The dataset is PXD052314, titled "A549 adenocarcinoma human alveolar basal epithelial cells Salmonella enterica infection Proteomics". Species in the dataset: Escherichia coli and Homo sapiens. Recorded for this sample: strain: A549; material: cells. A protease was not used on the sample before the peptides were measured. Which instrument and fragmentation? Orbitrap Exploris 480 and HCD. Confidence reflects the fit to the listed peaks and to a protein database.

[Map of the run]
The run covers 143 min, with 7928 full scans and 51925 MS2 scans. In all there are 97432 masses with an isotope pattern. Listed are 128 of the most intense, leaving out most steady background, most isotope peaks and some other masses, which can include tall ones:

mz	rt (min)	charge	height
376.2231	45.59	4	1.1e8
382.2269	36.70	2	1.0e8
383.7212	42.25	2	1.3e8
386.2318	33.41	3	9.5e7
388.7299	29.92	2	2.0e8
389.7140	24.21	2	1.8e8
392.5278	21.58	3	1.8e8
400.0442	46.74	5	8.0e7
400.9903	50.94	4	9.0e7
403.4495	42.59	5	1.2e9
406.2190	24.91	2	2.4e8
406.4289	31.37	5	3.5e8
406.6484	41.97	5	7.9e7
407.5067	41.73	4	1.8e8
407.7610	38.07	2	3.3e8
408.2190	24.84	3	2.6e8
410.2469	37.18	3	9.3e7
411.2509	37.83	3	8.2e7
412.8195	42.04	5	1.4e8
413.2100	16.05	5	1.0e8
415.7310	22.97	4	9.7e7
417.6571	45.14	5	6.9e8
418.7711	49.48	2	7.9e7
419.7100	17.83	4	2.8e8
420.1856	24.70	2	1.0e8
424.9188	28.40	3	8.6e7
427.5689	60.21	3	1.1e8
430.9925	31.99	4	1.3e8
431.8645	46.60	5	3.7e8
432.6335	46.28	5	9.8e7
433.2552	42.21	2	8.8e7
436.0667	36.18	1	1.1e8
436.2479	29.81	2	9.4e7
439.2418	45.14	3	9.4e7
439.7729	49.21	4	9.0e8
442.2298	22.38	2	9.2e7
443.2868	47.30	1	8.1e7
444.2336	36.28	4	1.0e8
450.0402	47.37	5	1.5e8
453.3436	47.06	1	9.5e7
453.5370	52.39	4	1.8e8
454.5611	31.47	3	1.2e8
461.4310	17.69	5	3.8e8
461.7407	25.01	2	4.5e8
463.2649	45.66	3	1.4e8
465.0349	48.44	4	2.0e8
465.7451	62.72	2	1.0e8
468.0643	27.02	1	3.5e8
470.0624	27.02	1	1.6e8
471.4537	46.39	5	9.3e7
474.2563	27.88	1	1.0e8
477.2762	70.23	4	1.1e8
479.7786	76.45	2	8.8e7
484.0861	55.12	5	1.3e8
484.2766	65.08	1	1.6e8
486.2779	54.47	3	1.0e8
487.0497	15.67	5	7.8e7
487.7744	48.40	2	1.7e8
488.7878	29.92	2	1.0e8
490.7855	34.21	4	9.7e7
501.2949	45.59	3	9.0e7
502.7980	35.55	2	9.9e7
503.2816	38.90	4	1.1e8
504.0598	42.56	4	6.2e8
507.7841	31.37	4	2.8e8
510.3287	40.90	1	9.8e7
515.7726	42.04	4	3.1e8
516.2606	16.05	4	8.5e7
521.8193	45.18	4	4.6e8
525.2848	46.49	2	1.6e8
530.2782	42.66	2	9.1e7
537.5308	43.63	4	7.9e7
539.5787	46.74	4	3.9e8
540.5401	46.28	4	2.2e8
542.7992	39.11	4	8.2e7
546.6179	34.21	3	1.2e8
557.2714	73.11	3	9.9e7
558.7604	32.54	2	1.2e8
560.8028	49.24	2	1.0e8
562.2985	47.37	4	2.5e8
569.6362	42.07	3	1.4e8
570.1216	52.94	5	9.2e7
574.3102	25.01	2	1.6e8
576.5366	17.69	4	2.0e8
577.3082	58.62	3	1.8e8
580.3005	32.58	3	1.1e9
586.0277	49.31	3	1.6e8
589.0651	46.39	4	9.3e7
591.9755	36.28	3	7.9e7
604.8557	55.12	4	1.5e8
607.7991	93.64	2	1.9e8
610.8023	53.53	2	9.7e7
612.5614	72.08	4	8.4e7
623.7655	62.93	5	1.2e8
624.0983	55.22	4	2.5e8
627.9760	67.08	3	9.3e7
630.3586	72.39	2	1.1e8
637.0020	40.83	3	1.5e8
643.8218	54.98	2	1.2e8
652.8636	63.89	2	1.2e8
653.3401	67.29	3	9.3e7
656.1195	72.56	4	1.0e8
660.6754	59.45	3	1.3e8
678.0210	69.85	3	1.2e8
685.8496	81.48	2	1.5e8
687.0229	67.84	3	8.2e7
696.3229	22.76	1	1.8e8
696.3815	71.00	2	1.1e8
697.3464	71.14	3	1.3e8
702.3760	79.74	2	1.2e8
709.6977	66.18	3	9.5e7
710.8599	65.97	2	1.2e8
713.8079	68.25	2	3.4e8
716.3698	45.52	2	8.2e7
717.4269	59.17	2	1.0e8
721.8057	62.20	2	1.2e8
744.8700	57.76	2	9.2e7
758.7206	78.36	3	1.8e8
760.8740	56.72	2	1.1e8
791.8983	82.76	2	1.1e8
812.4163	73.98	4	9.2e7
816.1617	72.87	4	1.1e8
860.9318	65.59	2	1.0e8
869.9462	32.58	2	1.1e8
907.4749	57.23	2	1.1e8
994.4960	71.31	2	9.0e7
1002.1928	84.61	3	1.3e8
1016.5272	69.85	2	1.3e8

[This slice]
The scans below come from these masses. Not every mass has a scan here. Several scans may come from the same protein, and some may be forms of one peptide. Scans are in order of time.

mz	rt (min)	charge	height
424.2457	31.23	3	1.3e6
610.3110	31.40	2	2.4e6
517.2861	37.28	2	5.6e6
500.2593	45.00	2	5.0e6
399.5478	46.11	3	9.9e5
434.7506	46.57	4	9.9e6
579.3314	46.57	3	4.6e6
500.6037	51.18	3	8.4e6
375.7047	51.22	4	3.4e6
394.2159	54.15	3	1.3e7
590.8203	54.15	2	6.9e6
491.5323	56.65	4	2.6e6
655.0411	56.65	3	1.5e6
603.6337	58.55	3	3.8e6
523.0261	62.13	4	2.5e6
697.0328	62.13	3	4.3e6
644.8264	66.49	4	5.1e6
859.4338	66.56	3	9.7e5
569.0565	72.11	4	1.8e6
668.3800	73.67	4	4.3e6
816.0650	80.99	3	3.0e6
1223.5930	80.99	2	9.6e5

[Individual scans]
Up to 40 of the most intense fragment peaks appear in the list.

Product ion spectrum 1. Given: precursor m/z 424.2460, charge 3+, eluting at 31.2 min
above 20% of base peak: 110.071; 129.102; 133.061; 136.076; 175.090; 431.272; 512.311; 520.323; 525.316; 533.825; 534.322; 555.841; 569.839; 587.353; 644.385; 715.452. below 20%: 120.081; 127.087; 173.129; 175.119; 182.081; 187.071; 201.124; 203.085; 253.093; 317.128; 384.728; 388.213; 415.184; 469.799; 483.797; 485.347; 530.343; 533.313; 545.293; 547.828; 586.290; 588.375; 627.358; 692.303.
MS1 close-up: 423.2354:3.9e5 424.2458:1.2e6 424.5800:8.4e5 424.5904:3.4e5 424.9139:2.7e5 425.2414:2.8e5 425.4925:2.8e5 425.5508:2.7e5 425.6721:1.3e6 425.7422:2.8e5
Assignments: [(133.061, "y1"), (187.071, "y2-NH3"), (384.728, "b7++"), (483.797, "b9++"), (525.316, "b10-H2O++"), (533.313, "y10-NH3++"), (534.322, "b10++"), (569.839, "b11++")]
Possible identities:
  STGRLPRVVTAN (90%)
Source protein: Proteasome subunit beta type-7 (PSMB7, Q99436)

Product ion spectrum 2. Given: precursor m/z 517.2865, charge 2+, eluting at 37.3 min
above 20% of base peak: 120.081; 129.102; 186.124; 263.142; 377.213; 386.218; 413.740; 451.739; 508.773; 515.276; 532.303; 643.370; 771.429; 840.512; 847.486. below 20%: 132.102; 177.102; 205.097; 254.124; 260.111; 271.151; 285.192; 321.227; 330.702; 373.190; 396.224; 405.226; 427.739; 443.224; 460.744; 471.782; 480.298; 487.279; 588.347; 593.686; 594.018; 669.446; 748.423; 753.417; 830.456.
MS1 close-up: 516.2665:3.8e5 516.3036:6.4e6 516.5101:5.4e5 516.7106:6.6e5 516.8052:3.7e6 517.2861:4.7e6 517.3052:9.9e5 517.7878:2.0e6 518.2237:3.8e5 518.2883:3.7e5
Assignments: [(132.102, "y1"), (254.124, "b2-NH3"), (263.142, "y2"), (271.151, "b2"), (373.190, "y3-H2O"), (377.213, "b6-H2O++"), (386.218, "b6++"), (443.224, "b7-NH3++"), (451.739, "b7++"), (487.279, "a4"), (508.773, "prec-NH3++"), (515.276, "b4"), (643.370, "b5"), (753.417, "b6-H2O"), (771.429, "b6")]
Possible identities:
  NRMLKQML (99%)
Source protein: Proteasome subunit beta type-7 (PSMB7, Q99436)

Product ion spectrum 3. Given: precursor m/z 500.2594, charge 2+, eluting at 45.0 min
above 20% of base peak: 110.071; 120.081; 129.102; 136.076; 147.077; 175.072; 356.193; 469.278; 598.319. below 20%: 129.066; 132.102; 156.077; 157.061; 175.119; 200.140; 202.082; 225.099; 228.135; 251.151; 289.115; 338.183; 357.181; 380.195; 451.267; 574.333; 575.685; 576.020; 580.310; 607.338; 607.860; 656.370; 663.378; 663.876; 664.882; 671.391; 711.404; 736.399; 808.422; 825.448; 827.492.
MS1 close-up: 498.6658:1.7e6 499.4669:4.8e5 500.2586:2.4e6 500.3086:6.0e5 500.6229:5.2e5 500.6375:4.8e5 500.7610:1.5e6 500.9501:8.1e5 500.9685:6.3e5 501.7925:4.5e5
Assignments: [(110.071, "imm. H"), (132.102, "y1"), (147.077, "a2"), (157.061, "b2-H2O"), (175.072, "b2"), (200.140, "int(NL-CO)"), (202.082, "int(SN)"), (225.099, "int(HS)"), (228.135, "int(NL)"), (251.151, "int(LH)"), (289.115, "b3"), (338.183, "y3-H2O"), (356.193, "y3"), (380.195, "int(ELH)"), (451.267, "y4-H2O"), (469.278, "y4"), (580.310, "y5-H2O"), (598.319, "y5"), (711.404, "y6"), (808.422, "y7-NH3"), (825.448, "y7")]
Possible identities:
  SSNLELHSL (99%)
Source protein: Proteasome subunit beta type-7 (PSMB7, Q99436)

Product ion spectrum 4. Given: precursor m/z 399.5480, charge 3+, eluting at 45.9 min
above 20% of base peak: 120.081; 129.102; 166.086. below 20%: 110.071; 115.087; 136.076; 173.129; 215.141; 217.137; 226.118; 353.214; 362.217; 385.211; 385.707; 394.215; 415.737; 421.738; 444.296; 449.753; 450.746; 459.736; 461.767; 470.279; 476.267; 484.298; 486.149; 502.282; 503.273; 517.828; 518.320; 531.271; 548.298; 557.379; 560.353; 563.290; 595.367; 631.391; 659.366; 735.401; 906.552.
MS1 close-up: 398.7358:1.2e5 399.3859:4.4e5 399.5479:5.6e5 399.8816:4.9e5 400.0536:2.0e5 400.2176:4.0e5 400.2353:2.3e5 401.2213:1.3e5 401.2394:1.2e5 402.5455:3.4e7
Assignments: [(120.081, "imm. F"), (166.086, "y1"), (385.211, "b6-H2O++"), (385.707, "b6-NH3++"), (394.215, "b6++"), (459.736, "b7++"), (503.273, "a4"), (531.271, "b4"), (595.367, "b5-CH4SO"), (659.366, "b5")]
Possible identities:
  NRM(ox)LKQMLF (99%)
Source protein: Proteasome subunit beta type-7 (PSMB7, Q99436)

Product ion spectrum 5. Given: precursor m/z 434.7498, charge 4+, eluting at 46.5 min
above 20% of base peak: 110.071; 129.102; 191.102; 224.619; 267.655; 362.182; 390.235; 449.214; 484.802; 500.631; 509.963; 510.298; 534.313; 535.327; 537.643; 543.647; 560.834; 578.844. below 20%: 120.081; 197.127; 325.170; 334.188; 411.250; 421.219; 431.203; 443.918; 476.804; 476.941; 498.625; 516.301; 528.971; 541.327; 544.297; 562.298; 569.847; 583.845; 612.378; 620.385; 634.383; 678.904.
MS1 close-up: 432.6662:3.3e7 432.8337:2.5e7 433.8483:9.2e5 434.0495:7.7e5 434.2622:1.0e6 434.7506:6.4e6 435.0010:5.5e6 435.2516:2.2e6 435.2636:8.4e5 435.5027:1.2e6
Assignments: [(110.071, "imm. H"), (191.102, "y2"), (325.170, "b6-H2O++"), (362.182, "b3-H2O"), (449.214, "b4-H2O"), (484.802, "y9++"), (498.625, "y14+++"), (535.327, "y10++"), (562.298, "b5-H2O"), (578.844, "y11++"), (678.904, "y13++")]
Possible identities:
  ELHSLSTGRLPRVVTA (90%)
Source protein: Proteasome subunit beta type-7 (PSMB7, Q99436)

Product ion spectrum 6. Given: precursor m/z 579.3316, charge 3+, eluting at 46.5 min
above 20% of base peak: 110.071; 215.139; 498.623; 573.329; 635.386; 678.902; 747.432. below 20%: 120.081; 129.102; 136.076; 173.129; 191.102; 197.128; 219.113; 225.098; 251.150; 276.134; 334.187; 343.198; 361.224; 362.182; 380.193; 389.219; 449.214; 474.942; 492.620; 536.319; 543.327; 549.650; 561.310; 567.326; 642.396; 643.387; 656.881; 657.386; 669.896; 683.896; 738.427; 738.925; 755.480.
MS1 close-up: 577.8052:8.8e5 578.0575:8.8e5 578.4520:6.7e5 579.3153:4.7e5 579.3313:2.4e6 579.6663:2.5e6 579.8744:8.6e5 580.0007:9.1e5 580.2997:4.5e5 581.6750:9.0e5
Same neutral mass as scan 5, in a different charge state and at about the same time. Shared peaks include that scan's y2, y13++ and y14+++.
Assignments: [(110.071, "imm. H"), (191.102, "y2"), (215.139, "a2"), (225.098, "int(HS)"), (251.150, "int(LH)"), (362.182, "b3-H2O"), (380.193, "b3"), (449.214, "b4-H2O"), (498.623, "y14+++"), (536.319, "y15+++"), (573.329, "prec-H2O+++"), (635.386, "y12++"), (642.396, "y6"), (669.896, "y13-H2O++"), (678.902, "y13++"), (738.427, "y14-H2O++"), (738.925, "y14-NH3++"), (747.432, "y14++"), (755.480, "y7")]
Possible identities:
  ELHSLSTGRLPRVVTA (90%)
Source protein: Proteasome subunit beta type-7 (PSMB7, Q99436)

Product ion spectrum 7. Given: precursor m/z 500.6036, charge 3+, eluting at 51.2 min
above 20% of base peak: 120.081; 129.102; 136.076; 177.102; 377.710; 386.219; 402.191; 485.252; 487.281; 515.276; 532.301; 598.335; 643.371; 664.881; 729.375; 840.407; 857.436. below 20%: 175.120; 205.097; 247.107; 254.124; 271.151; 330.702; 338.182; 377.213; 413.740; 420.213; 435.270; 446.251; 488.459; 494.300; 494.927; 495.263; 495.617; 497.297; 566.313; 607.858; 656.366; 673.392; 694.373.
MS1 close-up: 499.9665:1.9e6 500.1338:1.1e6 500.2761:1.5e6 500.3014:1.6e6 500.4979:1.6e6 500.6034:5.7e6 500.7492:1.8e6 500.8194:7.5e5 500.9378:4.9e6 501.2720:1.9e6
Against scan 2, this peptide measures about 466.23 Da heavier. Recurring here: scan 2's b2, b4, b5 and b6++. Shifted by that mass: scan 2's y1 to 598.335 (y4 here), y2 to 729.375 (y5 here).
Assignments: [(120.081, "imm. F"), (136.076, "imm. Y"), (254.124, "b2-NH3"), (271.151, "b2"), (338.182, "y2"), (377.213, "b6-H2O++"), (386.219, "b6++"), (402.191, "b3"), (485.252, "y3"), (487.281, "a4"), (494.927, "prec-NH3+++"), (495.263, "prec-NH3+++ isotope"), (515.276, "b4"), (598.335, "y4"), (643.371, "b5"), (729.375, "y5"), (840.407, "y6-NH3"), (857.436, "y6")]
Possible identities:
  NRMLKQMLFRY (99%)
Source protein: Proteasome subunit beta type-7 (PSMB7, Q99436)

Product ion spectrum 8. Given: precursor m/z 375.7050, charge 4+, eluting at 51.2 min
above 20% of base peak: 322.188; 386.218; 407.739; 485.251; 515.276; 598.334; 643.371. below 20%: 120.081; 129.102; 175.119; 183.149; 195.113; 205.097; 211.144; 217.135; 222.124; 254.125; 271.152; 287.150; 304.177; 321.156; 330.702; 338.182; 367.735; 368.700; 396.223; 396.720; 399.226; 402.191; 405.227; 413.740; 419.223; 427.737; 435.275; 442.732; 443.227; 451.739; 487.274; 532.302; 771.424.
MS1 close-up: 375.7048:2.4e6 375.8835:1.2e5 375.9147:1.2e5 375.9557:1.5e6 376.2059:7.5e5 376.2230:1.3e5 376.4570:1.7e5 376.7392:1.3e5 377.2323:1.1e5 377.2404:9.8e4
The same neutral mass as scan 7, at another charge and at about the same time. Shared peaks include scan 7's b2, b3, b4, b5, b6++, y2, y3 and y4.
Assignments: [(120.081, "imm. F"), (254.125, "b2-NH3"), (271.152, "b2"), (304.177, "int(FR)"), (321.156, "y2-NH3"), (322.188, "b5++"), (338.182, "y2"), (386.218, "b6++"), (402.191, "b3"), (442.732, "b7-H2O++"), (443.227, "b7-NH3++"), (451.739, "b7++"), (485.251, "y3"), (515.276, "b4"), (598.334, "y4"), (643.371, "b5"), (771.424, "b6")]
Possible identities:
  NRMLKQMLFRY (99%)
Source protein: Proteasome subunit beta type-7 (PSMB7, Q99436)

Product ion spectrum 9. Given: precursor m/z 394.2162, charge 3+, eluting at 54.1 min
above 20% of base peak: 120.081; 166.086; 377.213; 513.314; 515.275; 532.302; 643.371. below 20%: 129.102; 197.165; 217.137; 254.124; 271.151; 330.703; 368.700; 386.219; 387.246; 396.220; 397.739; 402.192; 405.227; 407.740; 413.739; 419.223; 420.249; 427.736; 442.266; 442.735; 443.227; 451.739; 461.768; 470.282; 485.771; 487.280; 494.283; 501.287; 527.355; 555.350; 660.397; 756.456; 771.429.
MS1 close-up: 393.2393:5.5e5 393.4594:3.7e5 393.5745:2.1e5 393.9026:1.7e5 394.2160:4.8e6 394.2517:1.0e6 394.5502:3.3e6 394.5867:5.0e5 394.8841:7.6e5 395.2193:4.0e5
Relative to scan 4, the neutral mass is about 16.00 Da lighter. Recurring here: that scan's y1. Moved by the same mass, divided by the ion's charge: scan 4's b4 to 515.275, b5 to 643.371, b6++ to 386.219, b7++ to 451.739.
Assignments: [(120.081, "imm. F"), (166.086, "y1"), (254.124, "b2-NH3"), (271.151, "b2"), (377.213, "b6-H2O++"), (386.219, "b6++"), (402.192, "b3"), (442.735, "b7-H2O++"), (443.227, "b7-NH3++"), (451.739, "b7++"), (487.280, "a4"), (501.287, "int(MLKQ)"), (515.275, "b4"), (643.371, "b5"), (771.429, "b6")]
Possible identities:
  NRMLKQMLF (99%)
Source protein: Proteasome subunit beta type-7 (PSMB7, Q99436)

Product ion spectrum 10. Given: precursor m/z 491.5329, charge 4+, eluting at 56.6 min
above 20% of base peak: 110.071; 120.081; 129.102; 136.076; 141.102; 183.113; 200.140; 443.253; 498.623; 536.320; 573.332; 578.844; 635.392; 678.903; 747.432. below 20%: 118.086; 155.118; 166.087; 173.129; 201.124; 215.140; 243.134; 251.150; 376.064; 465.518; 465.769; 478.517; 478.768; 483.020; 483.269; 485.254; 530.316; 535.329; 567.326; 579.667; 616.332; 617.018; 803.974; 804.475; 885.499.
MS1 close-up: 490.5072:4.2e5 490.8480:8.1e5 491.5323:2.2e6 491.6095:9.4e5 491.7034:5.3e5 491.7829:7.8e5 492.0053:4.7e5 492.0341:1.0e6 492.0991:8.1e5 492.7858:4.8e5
Compared with scan 6, the neutral mass is about 227.13 Da heavier. Shared peaks include scan 6's y12++, y13++, y14++, y14+++ and y15+++.
Assignments: [(110.071, "imm. H"), (173.129, "int(SL-CO)"), (183.113, "int(SL-H2O)"), (200.140, "a2"), (201.124, "int(SL)"), (215.140, "int(LE-CO)"), (243.134, "int(LE)"), (251.150, "int(LH)"), (498.623, "y14+++"), (535.329, "y10++"), (536.320, "y15+++"), (578.844, "y11++"), (635.392, "y12++"), (678.903, "y13++"), (747.432, "y14++"), (803.974, "y15++"), (804.475, "y15++ isotope")]
Possible identities:
  NLELHSLSTGRLPRVVTA (90%)
Source protein: Proteasome subunit beta type-7 (PSMB7, Q99436)

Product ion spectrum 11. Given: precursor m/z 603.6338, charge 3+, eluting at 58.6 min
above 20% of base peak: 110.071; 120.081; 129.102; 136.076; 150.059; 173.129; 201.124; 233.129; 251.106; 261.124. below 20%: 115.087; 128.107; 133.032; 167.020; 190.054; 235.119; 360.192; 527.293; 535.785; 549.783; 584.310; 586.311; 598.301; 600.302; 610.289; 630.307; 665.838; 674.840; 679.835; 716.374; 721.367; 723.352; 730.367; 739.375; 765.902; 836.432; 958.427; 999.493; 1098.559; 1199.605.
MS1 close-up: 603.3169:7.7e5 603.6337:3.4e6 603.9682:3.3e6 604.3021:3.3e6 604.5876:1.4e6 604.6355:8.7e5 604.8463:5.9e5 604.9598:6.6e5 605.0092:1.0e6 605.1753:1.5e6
Assignments: [(110.071, "imm. H"), (136.076, "imm. Y"), (150.059, "y1"), (173.129, "a2"), (201.124, "b2"), (233.129, "int(YP-CO)"), (235.119, "int(PH)"), (251.106, "y2"), (261.124, "int(YP)"), (360.192, "int(PYV)"), (598.301, "b5"), (600.302, "b11++"), (610.289, "y5"), (674.840, "y12++"), (721.367, "b13-H2O++"), (723.352, "y13++"), (730.367, "b13++"), (958.427, "b9"), (1199.605, "b11")]
Possible identities:
  SIYPHGSTDKLPYVTM (99%)
Source protein: Proteasome subunit beta type-7 (PSMB7, Q99436)

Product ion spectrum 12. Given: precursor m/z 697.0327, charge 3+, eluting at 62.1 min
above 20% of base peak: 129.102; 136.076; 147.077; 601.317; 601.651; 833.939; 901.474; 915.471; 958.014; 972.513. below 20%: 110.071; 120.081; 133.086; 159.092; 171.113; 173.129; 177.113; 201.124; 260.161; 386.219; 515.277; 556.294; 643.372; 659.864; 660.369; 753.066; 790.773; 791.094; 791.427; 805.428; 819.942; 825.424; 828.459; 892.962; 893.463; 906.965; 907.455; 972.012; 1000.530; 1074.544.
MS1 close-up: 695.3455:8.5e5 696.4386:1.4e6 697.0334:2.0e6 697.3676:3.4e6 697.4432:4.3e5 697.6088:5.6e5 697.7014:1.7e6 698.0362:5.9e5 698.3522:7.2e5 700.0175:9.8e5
Against scan 8, the neutral mass is about 589.29 Da heavier. Shared peaks include scan 8's b4, b5 and b6++. Moved by the same mass: scan 8's y3 to 1074.544 (y9 here).
Assignments: [(120.081, "imm. F"), (136.076, "imm. Y"), (147.077, "y2"), (171.113, "int(IG)"), (260.161, "y3"), (386.219, "b6++"), (515.277, "b4"), (643.372, "b5"), (659.864, "b10++"), (660.369, "b10++ isotope"), (805.428, "b12++"), (825.424, "b13-NH3++"), (833.939, "b13++"), (906.965, "b14-NH3++"), (915.471, "b14++"), (972.012, "b15++"), (972.513, "b15++ isotope"), (1000.530, "b16++"), (1074.544, "y9")]
Possible identities:
  NRMLKQMLFRYQGYIGA (99%)
Source protein: Proteasome subunit beta type-7 (PSMB7, Q99436)

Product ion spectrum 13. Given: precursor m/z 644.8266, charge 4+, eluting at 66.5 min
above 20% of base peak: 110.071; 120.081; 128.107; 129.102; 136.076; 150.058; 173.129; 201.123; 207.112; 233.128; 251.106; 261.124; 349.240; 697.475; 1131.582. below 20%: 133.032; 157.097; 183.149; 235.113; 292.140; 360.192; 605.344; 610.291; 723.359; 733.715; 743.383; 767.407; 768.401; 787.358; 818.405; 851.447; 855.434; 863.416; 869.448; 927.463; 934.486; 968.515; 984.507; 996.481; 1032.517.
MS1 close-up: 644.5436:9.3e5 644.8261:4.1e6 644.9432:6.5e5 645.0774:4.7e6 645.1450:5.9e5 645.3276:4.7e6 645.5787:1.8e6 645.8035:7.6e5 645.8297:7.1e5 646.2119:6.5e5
Compared with scan 11, this peptide measures about 767.40 Da heavier. The peaks in common include scan 11's y1, y2, y5 and y13++. Shifted by that mass: that scan's b2 to 968.515 (b9 here).
Assignments: [(110.071, "imm. H"), (136.076, "imm. Y"), (150.058, "y1"), (173.129, "a2"), (201.123, "b2"), (233.128, "int(YP-CO)"), (251.106, "y2"), (261.124, "int(YP)"), (292.140, "int(GPH)"), (360.192, "int(PYV)"), (605.344, "b6"), (610.291, "y5"), (723.359, "y13++"), (768.401, "b7"), (855.434, "b8"), (863.416, "b16++"), (927.463, "b17++"), (968.515, "b9"), (1131.582, "b10")]
Possible identities:
  VTGPHLYSIYPHGSTDKLPYVTM (99%)
Source protein: Proteasome subunit beta type-7 (PSMB7, Q99436)

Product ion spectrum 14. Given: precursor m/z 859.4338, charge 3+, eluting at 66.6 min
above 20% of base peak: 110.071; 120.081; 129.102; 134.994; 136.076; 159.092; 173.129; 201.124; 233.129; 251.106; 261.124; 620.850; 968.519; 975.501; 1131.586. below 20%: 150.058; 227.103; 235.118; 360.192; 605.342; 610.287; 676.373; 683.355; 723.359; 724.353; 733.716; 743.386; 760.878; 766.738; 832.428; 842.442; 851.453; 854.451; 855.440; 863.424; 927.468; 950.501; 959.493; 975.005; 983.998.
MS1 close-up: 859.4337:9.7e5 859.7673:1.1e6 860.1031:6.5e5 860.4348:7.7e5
The same neutral mass as scan 13, in a different charge state and at about the same time. The peaks in common include scan 13's b9, b10, b16++, b17++, y1, y2, y5 and y13++.
Assignments: [(110.071, "imm. H"), (136.076, "imm. Y"), (150.058, "y1"), (173.129, "a2"), (201.124, "b2"), (233.129, "int(YP-CO)"), (235.118, "int(PH)"), (251.106, "y2"), (261.124, "int(YP)"), (360.192, "int(PYV)"), (605.342, "b6"), (610.287, "y5"), (683.355, "b12++"), (723.359, "y13++"), (851.453, "y7"), (855.440, "b8"), (863.424, "b16++"), (927.468, "b17++"), (950.501, "b9-H2O"), (968.519, "b9"), (975.005, "b18-H2O++"), (975.501, "b18-NH3++"), (983.998, "b18++"), (1131.586, "b10")]
Possible identities:
  VTGPHLYSIYPHGSTDKLPYVTM (99%)
Source protein: Proteasome subunit beta type-7 (PSMB7, Q99436)

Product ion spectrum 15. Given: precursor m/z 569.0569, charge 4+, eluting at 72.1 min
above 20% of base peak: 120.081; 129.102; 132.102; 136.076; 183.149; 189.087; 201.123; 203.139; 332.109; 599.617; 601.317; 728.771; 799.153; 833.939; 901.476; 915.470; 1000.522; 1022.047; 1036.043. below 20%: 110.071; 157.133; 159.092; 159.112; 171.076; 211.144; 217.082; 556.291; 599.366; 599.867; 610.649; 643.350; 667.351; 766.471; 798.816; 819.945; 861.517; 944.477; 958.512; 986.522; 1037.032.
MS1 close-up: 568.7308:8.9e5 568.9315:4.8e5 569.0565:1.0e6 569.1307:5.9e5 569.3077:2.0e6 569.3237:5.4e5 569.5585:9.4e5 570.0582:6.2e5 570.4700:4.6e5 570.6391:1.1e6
Against scan 12, this peptide measures about 184.12 Da heavier. The peaks in common include scan 12's b13++, b14++ and b16++.
Assignments: [(120.081, "imm. F"), (132.102, "y1"), (136.076, "imm. Y"), (203.139, "y2"), (610.649, "b14+++"), (667.351, "b16+++"), (833.939, "b13++"), (915.470, "b14++"), (1000.522, "b16++"), (1036.043, "b17++")]
Possible identities:
  NRMLKQMLFRYQGYIGAAL (90%)
Source protein: Proteasome subunit beta type-7 (PSMB7, Q99436)

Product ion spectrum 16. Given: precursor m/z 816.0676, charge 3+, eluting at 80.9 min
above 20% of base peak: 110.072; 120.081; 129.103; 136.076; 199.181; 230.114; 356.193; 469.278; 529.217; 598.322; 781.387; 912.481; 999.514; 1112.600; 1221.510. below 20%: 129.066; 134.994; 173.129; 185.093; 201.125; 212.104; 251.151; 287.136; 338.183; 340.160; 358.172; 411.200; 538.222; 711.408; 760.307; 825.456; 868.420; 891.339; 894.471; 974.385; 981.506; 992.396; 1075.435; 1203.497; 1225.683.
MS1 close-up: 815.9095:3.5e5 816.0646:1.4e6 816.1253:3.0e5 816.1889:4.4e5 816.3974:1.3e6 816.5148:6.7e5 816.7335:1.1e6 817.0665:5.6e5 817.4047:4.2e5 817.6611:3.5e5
Compared with scan 3, this peptide measures about 1446.68 Da heavier. The peaks in common include scan 3's y3, y4, y5, y6 and y7.
Assignments: [(110.072, "imm. H"), (129.066, "b2"), (201.125, "y2-H2O"), (212.104, "int(TQ-H2O)"), (230.114, "int(TQ)"), (251.151, "int(LH)"), (287.136, "b4"), (338.183, "y3-H2O"), (340.160, "b5-H2O"), (356.193, "y3"), (358.172, "b5"), (411.200, "b6-H2O"), (469.278, "y4"), (598.322, "y5"), (711.408, "y6"), (760.307, "b9"), (825.456, "y7"), (894.471, "y8-H2O"), (912.481, "y8"), (974.385, "b11-H2O"), (981.506, "y9-H2O"), (992.396, "b11"), (999.514, "y9"), (1075.435, "b12-H2O"), (1112.600, "y10"), (1203.497, "b13-H2O"), (1221.510, "b13"), (1225.683, "y11")]
Possible identities:
  GAGTAADTDMTTQLISSNLELHSL (98%)
Source protein: Proteasome subunit beta type-7 (PSMB7, Q99436)

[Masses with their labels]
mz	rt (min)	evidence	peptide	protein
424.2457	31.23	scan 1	STGRLPRVVTAN	PSMB7
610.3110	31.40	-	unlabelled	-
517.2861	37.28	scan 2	NRMLKQML	PSMB7
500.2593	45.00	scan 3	SSNLELHSL	PSMB7
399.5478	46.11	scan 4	NRM(ox)LKQMLF	PSMB7
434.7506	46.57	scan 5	ELHSLSTGRLPRVVTA	PSMB7
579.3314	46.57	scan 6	ELHSLSTGRLPRVVTA	PSMB7
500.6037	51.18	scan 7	NRMLKQMLFRY	PSMB7
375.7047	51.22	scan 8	NRMLKQMLFRY	PSMB7
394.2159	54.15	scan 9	NRMLKQMLF	PSMB7
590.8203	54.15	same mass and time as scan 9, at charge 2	NRMLKQMLF	PSMB7
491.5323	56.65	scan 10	NLELHSLSTGRLPRVVTA	PSMB7
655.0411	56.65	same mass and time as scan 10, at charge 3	NLELHSLSTGRLPRVVTA	PSMB7
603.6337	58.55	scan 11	SIYPHGSTDKLPYVTM	PSMB7
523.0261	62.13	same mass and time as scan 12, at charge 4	NRMLKQMLFRYQGYIGA	PSMB7
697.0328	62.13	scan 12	NRMLKQMLFRYQGYIGA	PSMB7
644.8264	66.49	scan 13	VTGPHLYSIYPHGSTDKLPYVTM	PSMB7
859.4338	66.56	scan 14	VTGPHLYSIYPHGSTDKLPYVTM	PSMB7
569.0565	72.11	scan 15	NRMLKQMLFRYQGYIGAAL	PSMB7
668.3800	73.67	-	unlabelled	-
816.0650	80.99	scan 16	GAGTAADTDMTTQLISSNLELHSL	PSMB7
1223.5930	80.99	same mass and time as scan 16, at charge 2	GAGTAADTDMTTQLISSNLELHSL	PSMB7

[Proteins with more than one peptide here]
- Scans 1, 2, 3, 4, 5, 6, 7, 8, 9, 10, 11, 12, 13, 14, 15 and 16: 12 peptides of Proteasome subunit beta type-7 (PSMB7, Q99436). These scans cover residues 88-141 and 148-170 of its 277 residues.